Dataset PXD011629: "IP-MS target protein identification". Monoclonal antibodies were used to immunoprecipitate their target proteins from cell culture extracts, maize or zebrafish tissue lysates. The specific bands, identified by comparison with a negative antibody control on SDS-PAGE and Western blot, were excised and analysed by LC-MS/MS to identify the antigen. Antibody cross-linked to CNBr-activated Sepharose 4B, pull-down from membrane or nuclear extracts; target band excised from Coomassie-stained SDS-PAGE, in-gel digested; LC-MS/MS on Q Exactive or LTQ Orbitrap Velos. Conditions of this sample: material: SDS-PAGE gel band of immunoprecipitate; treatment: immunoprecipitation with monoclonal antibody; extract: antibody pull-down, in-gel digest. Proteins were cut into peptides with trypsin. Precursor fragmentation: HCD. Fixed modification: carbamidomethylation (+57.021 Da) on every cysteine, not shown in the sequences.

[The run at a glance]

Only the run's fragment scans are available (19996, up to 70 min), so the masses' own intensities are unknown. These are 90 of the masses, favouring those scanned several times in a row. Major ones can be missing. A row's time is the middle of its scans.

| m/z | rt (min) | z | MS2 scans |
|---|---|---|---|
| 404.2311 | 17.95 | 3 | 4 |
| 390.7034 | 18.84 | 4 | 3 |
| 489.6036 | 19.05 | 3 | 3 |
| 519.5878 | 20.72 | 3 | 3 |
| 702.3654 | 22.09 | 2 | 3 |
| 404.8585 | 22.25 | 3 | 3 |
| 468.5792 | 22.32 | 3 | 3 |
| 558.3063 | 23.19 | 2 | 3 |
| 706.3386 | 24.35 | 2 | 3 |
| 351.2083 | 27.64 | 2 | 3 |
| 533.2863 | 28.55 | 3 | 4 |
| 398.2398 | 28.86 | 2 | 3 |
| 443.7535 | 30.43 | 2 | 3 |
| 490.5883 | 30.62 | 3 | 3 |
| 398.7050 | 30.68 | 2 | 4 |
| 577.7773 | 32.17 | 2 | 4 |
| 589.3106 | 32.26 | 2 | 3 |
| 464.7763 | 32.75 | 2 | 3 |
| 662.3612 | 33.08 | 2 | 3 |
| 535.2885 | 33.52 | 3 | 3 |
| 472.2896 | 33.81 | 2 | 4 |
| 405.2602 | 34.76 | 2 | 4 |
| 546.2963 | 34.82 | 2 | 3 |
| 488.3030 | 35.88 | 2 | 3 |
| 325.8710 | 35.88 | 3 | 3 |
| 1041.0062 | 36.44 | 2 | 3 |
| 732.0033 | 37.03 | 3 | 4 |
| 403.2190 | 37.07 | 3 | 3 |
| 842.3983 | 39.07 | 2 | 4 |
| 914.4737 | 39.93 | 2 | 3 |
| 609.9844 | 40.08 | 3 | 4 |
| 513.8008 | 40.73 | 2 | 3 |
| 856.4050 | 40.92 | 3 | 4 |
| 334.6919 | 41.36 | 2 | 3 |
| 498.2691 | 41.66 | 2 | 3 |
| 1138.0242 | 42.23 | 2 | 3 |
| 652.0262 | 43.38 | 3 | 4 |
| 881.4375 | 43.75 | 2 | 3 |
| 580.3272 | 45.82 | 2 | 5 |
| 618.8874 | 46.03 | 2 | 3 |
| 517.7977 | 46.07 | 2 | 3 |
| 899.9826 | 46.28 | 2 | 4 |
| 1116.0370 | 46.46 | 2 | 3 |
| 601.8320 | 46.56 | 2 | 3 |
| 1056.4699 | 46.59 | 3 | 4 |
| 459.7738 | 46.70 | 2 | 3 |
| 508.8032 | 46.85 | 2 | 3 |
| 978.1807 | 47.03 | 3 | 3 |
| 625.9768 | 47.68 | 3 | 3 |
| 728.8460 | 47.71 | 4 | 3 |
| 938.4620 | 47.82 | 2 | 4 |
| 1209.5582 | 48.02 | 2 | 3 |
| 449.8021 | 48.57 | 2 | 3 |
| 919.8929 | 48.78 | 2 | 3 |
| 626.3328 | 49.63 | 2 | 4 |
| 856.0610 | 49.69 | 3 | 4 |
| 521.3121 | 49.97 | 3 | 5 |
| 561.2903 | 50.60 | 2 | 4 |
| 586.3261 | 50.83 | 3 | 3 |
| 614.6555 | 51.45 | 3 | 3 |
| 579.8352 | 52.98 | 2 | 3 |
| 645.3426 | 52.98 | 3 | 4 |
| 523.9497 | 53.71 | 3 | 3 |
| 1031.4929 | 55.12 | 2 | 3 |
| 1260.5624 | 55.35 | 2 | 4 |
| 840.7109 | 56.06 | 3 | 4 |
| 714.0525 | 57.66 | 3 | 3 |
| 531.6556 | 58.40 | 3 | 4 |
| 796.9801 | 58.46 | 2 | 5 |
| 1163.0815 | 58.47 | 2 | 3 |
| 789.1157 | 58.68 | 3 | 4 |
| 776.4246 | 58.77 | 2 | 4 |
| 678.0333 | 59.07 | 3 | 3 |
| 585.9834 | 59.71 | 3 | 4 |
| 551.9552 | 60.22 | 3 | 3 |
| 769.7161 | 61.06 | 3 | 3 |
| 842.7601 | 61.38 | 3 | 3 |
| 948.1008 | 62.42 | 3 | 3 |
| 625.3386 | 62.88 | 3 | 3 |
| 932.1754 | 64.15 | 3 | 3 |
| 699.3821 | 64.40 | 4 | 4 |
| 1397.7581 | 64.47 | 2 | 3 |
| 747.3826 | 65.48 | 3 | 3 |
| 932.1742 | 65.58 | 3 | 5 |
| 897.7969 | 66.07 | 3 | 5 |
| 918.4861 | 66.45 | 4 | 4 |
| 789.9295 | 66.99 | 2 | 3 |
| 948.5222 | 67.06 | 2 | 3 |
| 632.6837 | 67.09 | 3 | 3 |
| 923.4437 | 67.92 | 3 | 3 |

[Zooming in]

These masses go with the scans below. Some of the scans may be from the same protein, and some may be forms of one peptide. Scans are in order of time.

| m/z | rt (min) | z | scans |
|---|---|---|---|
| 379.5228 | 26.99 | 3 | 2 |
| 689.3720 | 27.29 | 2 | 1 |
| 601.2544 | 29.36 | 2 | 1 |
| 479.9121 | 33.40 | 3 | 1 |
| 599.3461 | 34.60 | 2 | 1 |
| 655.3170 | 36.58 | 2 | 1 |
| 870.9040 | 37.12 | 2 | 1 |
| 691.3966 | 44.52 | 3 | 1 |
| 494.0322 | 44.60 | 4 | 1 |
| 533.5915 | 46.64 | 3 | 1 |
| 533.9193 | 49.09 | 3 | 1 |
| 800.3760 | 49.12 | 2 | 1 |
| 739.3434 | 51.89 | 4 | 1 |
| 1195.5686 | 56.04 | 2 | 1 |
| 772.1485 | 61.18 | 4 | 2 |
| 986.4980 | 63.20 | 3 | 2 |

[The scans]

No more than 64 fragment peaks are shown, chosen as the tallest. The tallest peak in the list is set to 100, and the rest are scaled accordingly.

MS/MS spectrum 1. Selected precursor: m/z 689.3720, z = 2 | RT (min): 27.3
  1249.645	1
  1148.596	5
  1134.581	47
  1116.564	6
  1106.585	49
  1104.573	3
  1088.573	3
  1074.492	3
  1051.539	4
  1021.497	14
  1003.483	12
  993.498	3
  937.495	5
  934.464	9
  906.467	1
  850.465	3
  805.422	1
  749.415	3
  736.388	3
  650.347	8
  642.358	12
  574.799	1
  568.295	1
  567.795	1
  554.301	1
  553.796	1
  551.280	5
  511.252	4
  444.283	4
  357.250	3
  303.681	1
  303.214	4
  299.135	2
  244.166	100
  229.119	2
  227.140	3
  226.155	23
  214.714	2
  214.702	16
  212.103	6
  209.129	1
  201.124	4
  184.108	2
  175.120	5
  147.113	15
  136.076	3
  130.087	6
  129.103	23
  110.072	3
Best hit: IKREDYESLPK - confident, 98%
Fragment ions:
ion	m/z
y1-H2O	129.103
y1-NH3	130.087
imm(Y)	136.076
y1	147.113
internal SL	201.124
y2-H2O	226.155
y2-NH3	227.140
y2	244.166
y3	357.250
y4	444.283
b8²⁺	511.252
b9²⁺	567.795
b9²⁺ M+1	568.295
b5	642.358
y6	736.388
b6	805.422
a7	906.467
b7	934.464
a8	993.498
b8-H2O	1003.483
b8	1021.497
a9	1106.585
b9-H2O	1116.564
b9	1134.581

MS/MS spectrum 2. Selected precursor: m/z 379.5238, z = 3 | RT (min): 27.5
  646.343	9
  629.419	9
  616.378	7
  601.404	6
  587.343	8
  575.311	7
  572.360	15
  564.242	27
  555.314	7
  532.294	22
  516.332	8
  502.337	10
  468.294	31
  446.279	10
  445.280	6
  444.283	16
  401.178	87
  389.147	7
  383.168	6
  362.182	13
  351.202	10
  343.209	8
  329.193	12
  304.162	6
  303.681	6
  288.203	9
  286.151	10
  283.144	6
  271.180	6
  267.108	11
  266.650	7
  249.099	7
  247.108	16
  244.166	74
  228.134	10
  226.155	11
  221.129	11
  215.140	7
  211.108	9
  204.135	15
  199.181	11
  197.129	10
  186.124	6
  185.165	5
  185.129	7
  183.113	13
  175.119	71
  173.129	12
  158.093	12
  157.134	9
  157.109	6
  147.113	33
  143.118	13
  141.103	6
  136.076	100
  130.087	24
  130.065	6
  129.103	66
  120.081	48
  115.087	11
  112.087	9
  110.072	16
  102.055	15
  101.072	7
Against scan 1, this peptide measures about 241.18 Da lighter. Shared peaks include scan 1's y1, y2 and y4. Shifted by that mass: scan 1's b5 to 401.178 (b3 here), b6 to 564.242 (b4 here).
Best hit: REDYESLPK - confident, 99%
Fragment ions:
ion	m/z
imm(E)	102.055
imm(R-NH3)	112.087
y1-H2O	129.103
y1-NH3	130.087
imm(Y)	136.076
y1	147.113
y2-H2O	226.155
y2	244.166
b2	286.151
b3-H2O	383.168
b3	401.178
y4	444.283
y5-H2O	555.314
b4	564.242

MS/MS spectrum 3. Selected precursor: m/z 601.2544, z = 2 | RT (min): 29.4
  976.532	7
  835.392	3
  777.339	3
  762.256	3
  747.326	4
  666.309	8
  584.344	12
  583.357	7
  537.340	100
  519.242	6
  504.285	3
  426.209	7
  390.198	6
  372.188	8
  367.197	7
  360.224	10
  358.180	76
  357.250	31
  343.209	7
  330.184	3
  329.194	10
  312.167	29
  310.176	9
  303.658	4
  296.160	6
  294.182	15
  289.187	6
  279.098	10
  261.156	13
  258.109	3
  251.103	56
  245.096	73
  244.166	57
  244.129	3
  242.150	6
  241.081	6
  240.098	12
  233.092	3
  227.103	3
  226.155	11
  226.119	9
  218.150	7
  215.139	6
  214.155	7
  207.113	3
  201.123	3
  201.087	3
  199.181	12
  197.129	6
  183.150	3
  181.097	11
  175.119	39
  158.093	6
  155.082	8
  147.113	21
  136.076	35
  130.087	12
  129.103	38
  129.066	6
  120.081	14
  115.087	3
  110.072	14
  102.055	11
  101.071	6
Best hit: DYEQFEENK - confident, 99%
Fragment ions:
ion	m/z
imm(Q)	101.071
imm(E)	102.055
imm(F)	120.081
y1-H2O	129.103
y1-NH3	130.087
imm(Y)	136.076
y1	147.113
y2-NH3	244.129
a2	251.103
y2	261.156
b2	279.098
y3-H2O	372.188
y3	390.198
y4	519.242
y5	666.309
y6-NH3	777.339

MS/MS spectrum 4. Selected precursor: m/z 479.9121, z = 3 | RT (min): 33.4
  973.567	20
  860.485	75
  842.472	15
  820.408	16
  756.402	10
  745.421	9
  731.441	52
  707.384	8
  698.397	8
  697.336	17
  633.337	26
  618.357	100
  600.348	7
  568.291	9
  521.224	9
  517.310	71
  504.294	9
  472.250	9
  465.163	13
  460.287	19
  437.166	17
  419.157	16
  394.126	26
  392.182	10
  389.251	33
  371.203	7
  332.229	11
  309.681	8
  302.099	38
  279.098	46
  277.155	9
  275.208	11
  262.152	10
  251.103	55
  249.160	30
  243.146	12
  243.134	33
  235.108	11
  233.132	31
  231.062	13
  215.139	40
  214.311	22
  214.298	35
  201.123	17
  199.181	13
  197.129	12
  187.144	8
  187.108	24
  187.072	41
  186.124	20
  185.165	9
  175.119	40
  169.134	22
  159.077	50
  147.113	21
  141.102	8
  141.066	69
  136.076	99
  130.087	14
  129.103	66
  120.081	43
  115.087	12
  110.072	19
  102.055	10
Best hit: ADDYIEITGAGGKK - confident, 99%
Fragment ions:
ion	m/z
imm(E)	102.055
y1-H2O	129.103
y1-NH3	130.087
imm(Y)	136.076
y1	147.113
a2	159.077
internal GK	186.124
b2	187.072
internal IT-CO	187.144
internal IT-H2O	197.129
internal IT	215.139
internal DD	231.062
internal IE	243.134
internal GGK	243.146
internal YI-CO	249.160
internal DY-CO	251.103
y2	275.208
internal YI	277.155
internal DY	279.098
b3	302.099
y7²⁺	309.681
y3	332.229
y4	389.251
internal DYI	392.182
internal DDY	394.126
a4	437.166
y5	460.287
b4	465.163
y6	517.310
internal DYIE	521.224
y7-H2O	600.348
y7	618.357
y8	731.441
y9-H2O	842.472
y9	860.485
y10	973.567

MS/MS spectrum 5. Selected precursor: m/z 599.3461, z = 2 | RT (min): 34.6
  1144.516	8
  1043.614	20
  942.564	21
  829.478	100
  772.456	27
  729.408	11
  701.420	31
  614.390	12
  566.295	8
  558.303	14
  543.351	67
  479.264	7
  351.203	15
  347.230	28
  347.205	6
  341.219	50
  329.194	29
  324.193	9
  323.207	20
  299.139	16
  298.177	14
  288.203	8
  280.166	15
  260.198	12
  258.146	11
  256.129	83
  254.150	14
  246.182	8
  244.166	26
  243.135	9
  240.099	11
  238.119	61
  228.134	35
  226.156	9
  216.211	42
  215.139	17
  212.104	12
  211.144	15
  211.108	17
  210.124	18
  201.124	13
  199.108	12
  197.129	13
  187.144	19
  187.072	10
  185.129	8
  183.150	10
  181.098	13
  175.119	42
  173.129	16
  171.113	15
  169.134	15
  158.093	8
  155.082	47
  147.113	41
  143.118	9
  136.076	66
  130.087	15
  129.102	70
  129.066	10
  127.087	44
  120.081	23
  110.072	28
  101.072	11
Best hit: GPTLGASAPVTVK - confident, 99%
Fragment ions:
ion	m/z
internal GA-CO	101.072
a2	127.087
internal GA	129.066
y1-H2O	129.102
y1-NH3	130.087
internal LG-CO	143.118
y1	147.113
b2	155.082
internal PV-CO	169.134
internal LG	171.113
internal VT-CO	173.129
internal PT-H2O	181.098
internal TL-CO	187.144
internal PV	197.129
internal PT	199.108
internal VT	201.124
internal TL	215.139
a3	228.134
b3-H2O	238.119
y2	246.182
b3	256.129
internal PVT-H2O	280.166
internal PVT	298.177
y3	347.230
b4-H2O	351.203
b6-H2O	479.264
y5	543.351
b7-H2O	566.295
y6	614.390
y7	701.420
y8	772.456
y9	829.478
y10	942.564
y11	1043.614

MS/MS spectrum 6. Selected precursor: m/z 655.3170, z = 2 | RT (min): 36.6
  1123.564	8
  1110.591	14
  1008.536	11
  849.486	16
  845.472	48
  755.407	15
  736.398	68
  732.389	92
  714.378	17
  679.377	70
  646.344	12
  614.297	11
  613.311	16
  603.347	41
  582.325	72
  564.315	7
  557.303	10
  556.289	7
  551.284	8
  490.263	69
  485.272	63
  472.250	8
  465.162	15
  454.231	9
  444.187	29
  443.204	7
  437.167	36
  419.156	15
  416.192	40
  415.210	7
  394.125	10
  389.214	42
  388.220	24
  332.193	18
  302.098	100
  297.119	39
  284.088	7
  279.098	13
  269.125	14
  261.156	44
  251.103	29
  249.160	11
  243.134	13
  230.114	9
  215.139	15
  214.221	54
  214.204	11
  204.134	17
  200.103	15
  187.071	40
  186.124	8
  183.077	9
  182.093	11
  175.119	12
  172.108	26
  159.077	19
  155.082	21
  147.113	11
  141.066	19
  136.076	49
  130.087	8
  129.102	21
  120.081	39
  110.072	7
Relative to scan 4, the neutral mass is about 128.10 Da lighter. Shared peaks include that scan's b2, b3, b4 and y1. Moved by the same mass: that scan's y3 to 204.134 (y2 here), y4 to 261.156 (y3 here), y5 to 332.193 (y4 here), y6 to 389.214 (y5 here), y7 to 490.263 (y6 here).
Best hit: ADDYIEITGAGGK - confident, 99%
Fragment ions:
ion	m/z
y1-H2O	129.102
y1-NH3	130.087
imm(Y)	136.076
y1	147.113
a2	159.077
y2-H2O	186.124
b2	187.071
y2	204.134
internal IT	215.139
internal TGA	230.114
internal IE	243.134
internal DY-CO	251.103
y3	261.156
internal DY	279.098
b3-H2O	284.088
b3	302.098
y4	332.193
y5	389.214
internal DDY	394.125
a4	437.167
b4	465.162
y6-H2O	472.250
y6	490.263
y7	603.347
y8-H2O	714.378
y8	732.389
y9	845.472
y10	1008.536
y11	1123.564
Probably co-isolated: QAGGFLGPPPPSGK (2+), giving b2 200.103, y4 388.220, y5 485.272, y6 582.325, y7 679.377, y8 736.398, y9 849.486, y12 1110.591

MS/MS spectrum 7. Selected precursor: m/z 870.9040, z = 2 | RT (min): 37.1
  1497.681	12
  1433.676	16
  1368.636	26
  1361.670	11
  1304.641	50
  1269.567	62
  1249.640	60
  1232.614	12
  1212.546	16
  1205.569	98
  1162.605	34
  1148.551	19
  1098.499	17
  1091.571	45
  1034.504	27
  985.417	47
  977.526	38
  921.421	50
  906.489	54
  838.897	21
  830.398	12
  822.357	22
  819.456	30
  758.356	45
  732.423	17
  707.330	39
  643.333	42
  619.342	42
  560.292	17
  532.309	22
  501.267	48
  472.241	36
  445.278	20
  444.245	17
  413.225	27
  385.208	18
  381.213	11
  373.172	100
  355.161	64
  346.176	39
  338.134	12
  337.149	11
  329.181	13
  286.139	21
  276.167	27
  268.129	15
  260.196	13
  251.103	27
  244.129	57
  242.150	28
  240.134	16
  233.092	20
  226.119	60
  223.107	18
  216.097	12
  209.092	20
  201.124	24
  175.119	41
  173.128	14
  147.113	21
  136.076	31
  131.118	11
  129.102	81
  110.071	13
Best hit: DKEVGNLYDM(+15.99)FHTR - confident, 99%
Fragment ions:
ion	m/z
imm(H)	110.071
imm(Y)	136.076
y1	175.119
b2-H2O	226.119
b2	244.129
internal EVG-H2O	268.129
y2	276.167
internal EVG	286.139
b3-H2O	355.161
b3	373.172
y3	413.225
a4	444.245
b4	472.241
y4	560.292
y5-CH4SO	643.333
y5	707.330
y6-CH4SO	758.356
y6	822.357
y7-CH4SO	921.421
y7	985.417
y8-CH4SO	1034.504
y8	1098.499
y9-CH4SO	1148.551
y10-CH4SO	1205.569
y9	1212.546
y10	1269.567
y11-CH4SO	1304.641
y11	1368.636
y12-CH4SO	1433.676
y12	1497.681
Probably co-isolated: YSLQSANASSLSSGQLK (2+), giving y1 147.113, b2 251.103, y2 260.196, y4 445.278, y5 532.309, y6 619.342, y7 732.423, y8 819.456, y9 906.489, y10 977.526, y11 1091.571, y12 1162.605, y13 1249.640

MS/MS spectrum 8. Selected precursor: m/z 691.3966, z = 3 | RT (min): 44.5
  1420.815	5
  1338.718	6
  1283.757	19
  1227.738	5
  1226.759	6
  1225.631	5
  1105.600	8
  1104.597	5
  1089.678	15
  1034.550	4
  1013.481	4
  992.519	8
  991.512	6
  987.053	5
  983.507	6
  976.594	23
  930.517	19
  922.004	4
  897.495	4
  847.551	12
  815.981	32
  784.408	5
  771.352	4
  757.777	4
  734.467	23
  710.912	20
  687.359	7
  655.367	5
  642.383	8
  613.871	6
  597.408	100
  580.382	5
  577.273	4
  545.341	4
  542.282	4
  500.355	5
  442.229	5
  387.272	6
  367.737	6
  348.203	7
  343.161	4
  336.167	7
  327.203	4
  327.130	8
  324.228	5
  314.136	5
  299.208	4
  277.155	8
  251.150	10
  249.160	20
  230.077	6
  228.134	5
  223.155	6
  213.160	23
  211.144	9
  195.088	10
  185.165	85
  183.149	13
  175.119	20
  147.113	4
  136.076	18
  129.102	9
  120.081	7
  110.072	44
Best hit: VINDPIHGHIELHPLLVR - confident, 99%
Fragment ions:
ion	m/z
imm(H)	110.072
y1	175.119
internal PI-CO	183.149
a2	185.165
internal HG	195.088
internal PI	211.144
b2	213.160
internal IH-CO	223.155
internal IN	228.134
internal ND	230.077
internal IH	251.150
y5²⁺	299.208
internal PLL	324.228
internal NDP	327.130
b3	327.203
internal IND	343.161
internal PIH	348.203
y6²⁺	367.737
y3	387.272
b4	442.229
y4	500.355
internal PIHGH	542.282
y9²⁺	545.341
y5-NH3	580.382
y5	597.408
y10²⁺	613.871
y11²⁺	642.383
internal PIHGHI	655.367
y12²⁺	710.912
y6	734.467
y14²⁺	815.981
y7	847.551
y16-NH3²⁺	922.004
y16²⁺	930.517
y8	976.594
b9	983.507
y17²⁺	987.053
y9	1089.678
b11	1225.631
y11	1283.757
b12	1338.718
y12	1420.815

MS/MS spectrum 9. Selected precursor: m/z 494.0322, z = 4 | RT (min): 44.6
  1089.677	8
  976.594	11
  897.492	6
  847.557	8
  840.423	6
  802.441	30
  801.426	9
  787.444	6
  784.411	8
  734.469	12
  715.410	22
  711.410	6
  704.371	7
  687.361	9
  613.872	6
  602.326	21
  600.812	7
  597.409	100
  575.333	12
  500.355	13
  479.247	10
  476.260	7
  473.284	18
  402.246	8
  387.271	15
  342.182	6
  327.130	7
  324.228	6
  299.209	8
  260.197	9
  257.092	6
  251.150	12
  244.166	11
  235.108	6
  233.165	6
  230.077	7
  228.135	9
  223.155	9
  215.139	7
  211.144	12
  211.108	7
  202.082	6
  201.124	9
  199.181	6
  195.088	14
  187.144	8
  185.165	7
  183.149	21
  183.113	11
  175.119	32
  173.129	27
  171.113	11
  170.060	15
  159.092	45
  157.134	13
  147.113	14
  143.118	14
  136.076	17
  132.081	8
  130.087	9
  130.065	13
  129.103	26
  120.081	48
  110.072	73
Against scan 8, the neutral mass is about 99.07 Da lighter. Shared peaks include scan 8's y4, y5, y5²⁺, y6, y7, y8, y9 and y10²⁺. Shifted by that mass: that scan's b3 to 228.135 (b2 here).
Best hit: INDPIHGHIELHPLLVR - confident, 99%
Fragment ions:
ion	m/z
imm(H)	110.072
y1	175.119
b2-NH3	211.108
b2	228.135
y5²⁺	299.209
internal PLL	324.228
internal NDP	327.130
y3	387.271
y4	500.355
y5	597.409
y10²⁺	613.872
y6	734.469
y7	847.557
y8	976.594
y9	1089.677

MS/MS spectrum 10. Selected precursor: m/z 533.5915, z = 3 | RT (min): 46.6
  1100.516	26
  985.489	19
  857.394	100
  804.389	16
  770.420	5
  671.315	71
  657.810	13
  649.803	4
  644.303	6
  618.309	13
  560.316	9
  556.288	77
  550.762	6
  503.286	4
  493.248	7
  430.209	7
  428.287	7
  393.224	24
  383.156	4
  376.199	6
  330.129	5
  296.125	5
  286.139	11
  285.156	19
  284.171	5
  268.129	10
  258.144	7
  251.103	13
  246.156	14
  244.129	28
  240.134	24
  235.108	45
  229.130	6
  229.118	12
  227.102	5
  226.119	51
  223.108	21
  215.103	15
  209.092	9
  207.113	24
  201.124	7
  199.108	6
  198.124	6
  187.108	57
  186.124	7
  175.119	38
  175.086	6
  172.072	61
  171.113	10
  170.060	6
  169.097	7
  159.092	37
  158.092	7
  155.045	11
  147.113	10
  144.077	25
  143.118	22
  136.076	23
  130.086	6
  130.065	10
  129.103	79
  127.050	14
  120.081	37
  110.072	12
Best hit: NGIDVDKWDYFAR - confident, 99%
Fragment ions:
ion	m/z
imm(F)	120.081
imm(Y)	136.076
internal GI-CO	143.118
a2	144.077
b2-NH3	155.045
y1-NH3	158.092
imm(W)	159.092
internal GI	171.113
b2	172.072
y1	175.119
internal DV-CO	187.108
internal ID-CO	201.124
internal DV	215.103
internal ID	229.118
y2-NH3	229.130
internal DK	244.129
y2	246.156
b3-NH3	268.129
b3	285.156
internal GID	286.139
internal DVD	330.129
y3-NH3	376.199
b4-NH3	383.156
y3	393.224
internal DKW	430.209
y7²⁺	493.248
y8²⁺	550.762
y4	556.288
y10²⁺	657.810
y5	671.315
y6	857.394
y7	985.489
y8	1100.516

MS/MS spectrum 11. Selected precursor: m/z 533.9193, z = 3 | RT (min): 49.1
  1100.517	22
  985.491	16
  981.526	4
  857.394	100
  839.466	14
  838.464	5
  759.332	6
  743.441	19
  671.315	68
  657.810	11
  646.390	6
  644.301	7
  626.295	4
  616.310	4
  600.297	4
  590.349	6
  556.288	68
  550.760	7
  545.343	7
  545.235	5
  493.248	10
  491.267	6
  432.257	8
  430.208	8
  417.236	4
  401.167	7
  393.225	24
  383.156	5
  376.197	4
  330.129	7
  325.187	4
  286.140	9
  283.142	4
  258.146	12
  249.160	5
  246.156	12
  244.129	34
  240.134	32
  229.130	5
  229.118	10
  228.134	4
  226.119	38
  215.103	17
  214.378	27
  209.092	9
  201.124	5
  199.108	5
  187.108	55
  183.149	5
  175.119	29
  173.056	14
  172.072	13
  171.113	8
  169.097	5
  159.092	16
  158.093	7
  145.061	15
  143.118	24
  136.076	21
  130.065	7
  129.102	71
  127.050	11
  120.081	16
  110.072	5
Against scan 10, this peptide measures about 0.98 Da heavier. The peaks in common include scan 10's y4, y5, y6, y7, y7²⁺, y8, y8²⁺ and y10²⁺. Moved by the same mass: scan 10's b2 to 173.056, b3 to 286.140.
Best hit: N(+0.98)GIDVDKWDYFAR - fairly confident, 95%
Fragment ions:
ion	m/z
imm(F)	120.081
imm(Y)	136.076
internal GI-CO	143.118
a2	145.061
y1-NH3	158.093
imm(W)	159.092
internal GI	171.113
b2	173.056
y1	175.119
internal DV-CO	187.108
internal ID-CO	201.124
internal DV	215.103
internal ID	229.118
y2-NH3	229.130
internal DK	244.129
y2	246.156
a3	258.146
b3	286.140
internal DVD	330.129
y3-NH3	376.197
b4-H2O	383.156
y3	393.225
b4	401.167
internal DKW	430.208
y7²⁺	493.248
internal DKWD	545.235
y8²⁺	550.760
y4	556.288
y9²⁺	600.297
y10²⁺	657.810
y5	671.315
y6	857.394
y7	985.491
y8	1100.517

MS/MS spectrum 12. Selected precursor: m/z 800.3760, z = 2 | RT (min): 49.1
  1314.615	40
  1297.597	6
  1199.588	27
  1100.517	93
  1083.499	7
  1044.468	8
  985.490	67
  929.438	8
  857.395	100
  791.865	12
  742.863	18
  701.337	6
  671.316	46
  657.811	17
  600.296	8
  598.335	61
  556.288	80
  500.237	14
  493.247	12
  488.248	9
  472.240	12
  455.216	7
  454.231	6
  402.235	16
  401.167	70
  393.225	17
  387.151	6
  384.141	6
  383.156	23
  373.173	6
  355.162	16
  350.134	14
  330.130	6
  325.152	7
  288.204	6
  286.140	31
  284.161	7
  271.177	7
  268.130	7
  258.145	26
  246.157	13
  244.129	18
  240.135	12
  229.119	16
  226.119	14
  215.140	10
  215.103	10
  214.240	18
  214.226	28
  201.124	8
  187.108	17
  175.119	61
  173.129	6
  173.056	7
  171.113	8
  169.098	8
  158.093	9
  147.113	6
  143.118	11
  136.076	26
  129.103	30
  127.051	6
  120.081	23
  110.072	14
Same neutral mass as scan 11, at another charge and at about the same time. The peaks in common include that scan's y4, y5, y6, y7, y7²⁺, y8, y9²⁺ and y10²⁺.
Best hit: N(+0.98)GIDVDKWDYFAR - confident, 99%
Fragment ions:
ion	m/z
imm(F)	120.081
imm(Y)	136.076
internal GI-CO	143.118
y1-NH3	158.093
internal GI	171.113
b2	173.056
y1	175.119
internal DV-CO	187.108
internal ID-CO	201.124
internal DV	215.103
internal ID	229.119
internal DK	244.129
y2	246.157
a3	258.145
b3-H2O	268.130
b3	286.140
internal DVD	330.130
a4	373.173
b4-H2O	383.156
b4-NH3	384.141
y3	393.225
b4	401.167
a5	472.240
y7²⁺	493.247
b5	500.237
y4	556.288
y9²⁺	600.296
y10²⁺	657.811
y5	671.316
y12²⁺	742.863
p-NH3²⁺	791.865
y6	857.395
b8	929.438
y7	985.490
b9	1044.468
y8-NH3	1083.499
y8	1100.517
y9	1199.588
y10-NH3	1297.597
y10	1314.615

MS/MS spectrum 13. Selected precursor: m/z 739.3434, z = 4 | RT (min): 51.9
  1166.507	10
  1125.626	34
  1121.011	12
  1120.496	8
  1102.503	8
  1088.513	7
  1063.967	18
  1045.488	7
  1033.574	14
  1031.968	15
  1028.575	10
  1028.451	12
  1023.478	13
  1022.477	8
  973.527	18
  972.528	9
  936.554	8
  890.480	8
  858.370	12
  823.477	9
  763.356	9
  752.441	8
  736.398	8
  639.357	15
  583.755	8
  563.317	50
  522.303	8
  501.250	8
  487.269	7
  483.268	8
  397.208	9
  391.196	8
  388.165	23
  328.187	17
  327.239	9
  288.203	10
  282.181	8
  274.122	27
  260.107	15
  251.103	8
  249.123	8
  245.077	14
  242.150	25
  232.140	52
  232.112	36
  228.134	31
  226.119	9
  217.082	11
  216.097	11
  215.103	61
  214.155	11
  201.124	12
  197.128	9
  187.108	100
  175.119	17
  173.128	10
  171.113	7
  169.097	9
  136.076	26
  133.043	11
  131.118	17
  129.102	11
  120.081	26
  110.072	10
Best hit: DVLCVQIAGLCHDLGHGPFSHM(+15.99)FDGR - fairly confident, 90%
Fragment ions:
ion	m/z
imm(H)	110.072
imm(F)	120.081
imm(C(cam))	133.043
y1	175.119
a2	187.108
b2	215.103
y2	232.140
internal IAG	242.150
b3	328.187
internal CVQ	388.165
internal LCVQ	501.250
y10²⁺	583.755
y18²⁺	1028.451
y19-CH4SO²⁺	1031.968
y9-CH4SO	1045.488
y19²⁺	1063.967
y10-CH4SO	1102.503
y10	1166.507

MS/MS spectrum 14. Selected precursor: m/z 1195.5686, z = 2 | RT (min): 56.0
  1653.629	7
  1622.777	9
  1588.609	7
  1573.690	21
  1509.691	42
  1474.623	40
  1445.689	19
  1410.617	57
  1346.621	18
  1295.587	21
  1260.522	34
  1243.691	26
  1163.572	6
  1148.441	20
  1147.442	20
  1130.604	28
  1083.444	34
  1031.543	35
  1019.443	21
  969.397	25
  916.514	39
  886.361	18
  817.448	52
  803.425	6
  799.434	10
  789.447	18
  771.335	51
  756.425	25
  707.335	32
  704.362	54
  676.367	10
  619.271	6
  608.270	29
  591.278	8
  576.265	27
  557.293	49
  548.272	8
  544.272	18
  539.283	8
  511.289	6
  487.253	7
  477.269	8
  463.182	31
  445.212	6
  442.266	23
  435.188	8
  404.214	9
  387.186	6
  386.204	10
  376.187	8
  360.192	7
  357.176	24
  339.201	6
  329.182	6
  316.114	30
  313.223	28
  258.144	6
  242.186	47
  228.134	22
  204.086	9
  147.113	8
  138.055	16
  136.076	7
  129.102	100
Best hit: LKAEDFIVDVINM(+15.99)DYGM(+15.99)QEK - confident, 99%
Fragment ions:
ion	m/z
y1-H2O	129.102
imm(Y)	136.076
y1	147.113
internal IN	228.134
b2	242.186
y2-H2O	258.144
b3	313.223
internal AED	316.114
internal KAE	329.182
internal DFI	376.187
y3-H2O	386.204
y3-NH3	387.186
y3	404.214
b4	442.266
internal AEDF	463.182
y4-CH4SO	487.253
b5-H2O	539.283
y5-CH4SO	544.272
b5	557.293
y5	608.270
a6	676.367
b6	704.362
y6-CH4SO	707.335
y6	771.335
a7	789.447
b7-H2O	799.434
b7	817.448
y7	886.361
b8	916.514
y8-CH4SO	969.397
b9	1031.543
y9-CH4SO	1083.444
b10	1130.604
y9	1147.442
y9 M+1	1148.441
p-CH4SO²⁺	1163.572
b11	1243.691
y10	1260.522
y11-CH4SO	1295.587
y12-CH4SO	1410.617
y12	1474.623
y13-CH4SO	1509.691
y13	1573.690
y14-CH4SO	1622.777

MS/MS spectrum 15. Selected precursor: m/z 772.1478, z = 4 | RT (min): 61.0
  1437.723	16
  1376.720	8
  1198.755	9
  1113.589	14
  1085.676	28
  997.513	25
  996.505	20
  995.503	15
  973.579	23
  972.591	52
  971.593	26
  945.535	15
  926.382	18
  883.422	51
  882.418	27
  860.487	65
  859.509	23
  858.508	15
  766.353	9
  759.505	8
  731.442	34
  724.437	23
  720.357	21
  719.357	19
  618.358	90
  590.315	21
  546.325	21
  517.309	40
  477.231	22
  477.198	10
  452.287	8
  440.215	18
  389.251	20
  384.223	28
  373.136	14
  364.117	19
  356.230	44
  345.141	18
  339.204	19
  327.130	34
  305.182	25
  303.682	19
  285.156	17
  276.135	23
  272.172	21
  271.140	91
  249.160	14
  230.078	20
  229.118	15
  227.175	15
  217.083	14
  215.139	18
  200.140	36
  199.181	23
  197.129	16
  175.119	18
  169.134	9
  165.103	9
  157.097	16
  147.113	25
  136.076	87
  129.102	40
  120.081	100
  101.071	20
Against scan 4, the neutral mass is about 1647.85 Da heavier. The peaks in common include scan 4's y1, y4, y6, y7, y8 and y9.
Best hit: VGNIIDTM(+15.99)ITDAFLKADDYIEITGAGGKK - fairly confident, 90%
Fragment ions:
ion	m/z
imm(F)	120.081
a2	129.102
imm(Y)	136.076
y1	147.113
b2	157.097
internal IT-H2O	197.129
internal II-CO	199.181
internal KA	200.140
internal IT	215.139
internal DT	217.083
internal II	227.175
internal ID	229.118
b3	271.140
internal GNI	285.156
a4	356.230
internal DTM(+15.99)	364.117
b4	384.223
y4	389.251
y6	517.309
y7	618.358
y8	731.442
y9	860.487
y19-H2O²⁺	997.513
y21²⁺	1113.589
y14	1437.723

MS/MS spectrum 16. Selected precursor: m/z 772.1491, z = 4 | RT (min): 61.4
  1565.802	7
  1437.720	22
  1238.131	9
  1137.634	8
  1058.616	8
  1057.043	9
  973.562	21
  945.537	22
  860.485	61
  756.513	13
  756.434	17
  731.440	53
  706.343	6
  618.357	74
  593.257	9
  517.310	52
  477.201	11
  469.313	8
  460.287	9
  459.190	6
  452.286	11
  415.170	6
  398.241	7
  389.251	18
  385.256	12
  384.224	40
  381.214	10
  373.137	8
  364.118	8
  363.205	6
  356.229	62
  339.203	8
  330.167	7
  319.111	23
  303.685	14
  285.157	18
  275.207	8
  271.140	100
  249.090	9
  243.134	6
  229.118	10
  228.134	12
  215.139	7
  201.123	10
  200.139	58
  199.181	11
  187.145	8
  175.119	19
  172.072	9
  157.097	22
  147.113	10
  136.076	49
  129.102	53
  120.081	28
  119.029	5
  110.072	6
The same precursor as scan 15 and at about the same time. The peaks in common include scan 15's b4, y1, y4, y6, y7, y8, y9 and y14.
Best hit: VGNIIDTM(+15.99)ITDAFLKADDYIEITGAGGKK - confident, 99%
Fragment ions:
ion	m/z
imm(F)	120.081
a2	129.102
imm(Y)	136.076
y1	147.113
b2	157.097
internal GN	172.072
internal IT-CO	187.145
internal KA	200.139
internal ID-CO	201.123
internal IT	215.139
internal NI	228.134
internal ID	229.118
internal IE	243.134
internal TM(+15.99)	249.090
b3	271.140
y2	275.207
internal GNI	285.157
internal IDT	330.167
a4	356.229
internal DTM(+15.99)	364.118
b4	384.224
y4	389.251
internal GNII	398.241
y5	460.287
internal IDTM(+15.99)	477.201
y6	517.310
y7	618.357
y8	731.440
y9	860.485
y10	973.562
y20²⁺	1057.043
y14	1437.720
y15	1565.802

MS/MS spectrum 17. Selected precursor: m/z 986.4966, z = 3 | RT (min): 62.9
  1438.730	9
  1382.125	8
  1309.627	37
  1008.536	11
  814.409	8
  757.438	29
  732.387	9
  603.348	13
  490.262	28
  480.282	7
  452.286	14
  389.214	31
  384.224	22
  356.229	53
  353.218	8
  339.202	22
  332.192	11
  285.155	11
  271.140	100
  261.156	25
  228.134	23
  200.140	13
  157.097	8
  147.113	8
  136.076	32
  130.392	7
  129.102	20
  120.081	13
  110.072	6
Compared with scan 15, this peptide measures about 128.09 Da lighter. The peaks in common include scan 15's b2, b3, b4 and y1. Shifted by that mass: that scan's y4 to 261.156 (y3 here), y6 to 389.214 (y5 here), y7 to 490.262 (y6 here), y8 to 603.348 (y7 here), y9 to 732.387 (y8 here).
Best hit: VGNIIDTM(+15.99)ITDAFLKADDYIEITGAGGK - fairly confident, 90%
Fragment ions:
ion	m/z
imm(F)	120.081
a2	129.102
imm(Y)	136.076
y1	147.113
b2	157.097
internal KA	200.140
internal NI	228.134
y3	261.156
b3	271.140
internal GNI	285.155
y4	332.192
a4	356.229
b4	384.224
y5	389.214
b5-NH3	480.282
y6	490.262
y7	603.348
y8	732.387
y10	1008.536
y13	1309.627

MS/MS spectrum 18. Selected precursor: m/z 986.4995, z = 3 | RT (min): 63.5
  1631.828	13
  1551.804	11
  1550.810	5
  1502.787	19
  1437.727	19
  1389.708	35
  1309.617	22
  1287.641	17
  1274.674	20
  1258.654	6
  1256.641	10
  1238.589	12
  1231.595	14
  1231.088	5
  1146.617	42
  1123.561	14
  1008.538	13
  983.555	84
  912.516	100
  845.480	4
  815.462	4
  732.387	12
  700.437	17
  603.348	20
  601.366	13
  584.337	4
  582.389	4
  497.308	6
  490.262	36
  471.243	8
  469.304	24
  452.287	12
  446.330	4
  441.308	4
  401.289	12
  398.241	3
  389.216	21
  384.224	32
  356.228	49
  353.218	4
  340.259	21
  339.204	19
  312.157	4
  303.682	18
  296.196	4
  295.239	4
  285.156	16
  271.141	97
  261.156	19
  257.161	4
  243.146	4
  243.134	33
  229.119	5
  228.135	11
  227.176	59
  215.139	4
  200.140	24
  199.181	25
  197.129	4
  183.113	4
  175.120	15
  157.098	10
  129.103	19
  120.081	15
Same precursor as scan 17. Recurring here: scan 17's b4, y3, y5, y6, y7, y8, y10 and y13.
Best hit: VGNIIDTM(+15.99)ITDAFLKADDYIEITGAGGK - confident, 99%
Fragment ions:
ion	m/z
imm(F)	120.081
a2	129.103
b2	157.098
a3	243.146
y3	261.156
b3	271.141
internal GNI	285.156
a4	356.228
b4	384.224
y5	389.216
internal GNII	398.241
y6	490.262
b5	497.308
y7	603.348
y8	732.387
y9	845.480
y10	1008.538
y11	1123.561
y23²⁺	1231.088
y23²⁺ M+1	1231.595
y12	1238.589
y24²⁺	1287.641
y13	1309.617
y14	1437.727
y15	1550.810
b15-NH3	1631.828
Probably co-isolated: LLLELDQYAPDVAELIR (2+), giving y1 175.120, b2 227.176, b3 340.259, y3 401.289, b4 469.304, b5 582.389, y5 601.366, y6 700.437, y7 815.462, y8 912.516, y9 983.555, y10 1146.617, y11 1274.674, y12 1389.708, y13 1502.787

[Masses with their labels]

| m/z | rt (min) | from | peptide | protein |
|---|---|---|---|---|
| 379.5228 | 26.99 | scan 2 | REDYESLPK | SAMHD1 |
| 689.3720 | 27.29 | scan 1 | IKREDYESLPK | SAMHD1 |
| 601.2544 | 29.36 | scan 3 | DYEQFEENK | MSL2 |
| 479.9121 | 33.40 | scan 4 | ADDYIEITGAGGKK | SAMHD1 |
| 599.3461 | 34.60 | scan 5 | GPTLGASAPVTVK | MSL2 |
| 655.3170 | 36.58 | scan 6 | ADDYIEITGAGGK | SAMHD1 |
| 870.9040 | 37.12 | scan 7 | DKEVGNLYDM(+15.99)FHTR | SAMHD1 |
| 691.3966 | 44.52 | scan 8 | VINDPIHGHIELHPLLVR | SAMHD1 |
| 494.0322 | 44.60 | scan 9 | INDPIHGHIELHPLLVR | SAMHD1 |
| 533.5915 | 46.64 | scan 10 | NGIDVDKWDYFAR | SAMHD1 |
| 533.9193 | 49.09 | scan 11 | N(+0.98)GIDVDKWDYFAR | SAMHD1 |
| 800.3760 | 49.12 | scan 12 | N(+0.98)GIDVDKWDYFAR | SAMHD1 |
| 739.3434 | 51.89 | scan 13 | DVLCVQIAGLCHDLGHGPFSHM(+15.99)FDGR | SAMHD1 |
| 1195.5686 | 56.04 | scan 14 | LKAEDFIVDVINM(+15.99)DYGM(+15.99)QEK | SAMHD1 |
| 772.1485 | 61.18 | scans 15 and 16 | VGNIIDTM(+15.99)ITDAFLKADDYIEITGAGGKK | SAMHD1 |
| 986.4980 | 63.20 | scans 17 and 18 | VGNIIDTM(+15.99)ITDAFLKADDYIEITGAGGK | SAMHD1 |

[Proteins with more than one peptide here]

- Scans 1, 2, 4, 6, 7, 8, 9, 10, 11, 12, 13, 14, 15, 16, 17 and 18: 12 peptides of Deoxynucleoside triphosphate triphosphohydrolase SAMHD1 (SAMHD1, Q9Y3Z3, Homo sapiens). These scans cover residues 117-134, 195-220, 306-318, 353-366, 378-406, 468-478 and 493-512 of its 626 residues.
- Scans 3 and 5: 2 peptides of E3 ubiquitin-protein ligase MSL2 (MSL2, Q9HCI7, Homo sapiens). These scans cover residues 86-94 and 363-375 of its 577 residues.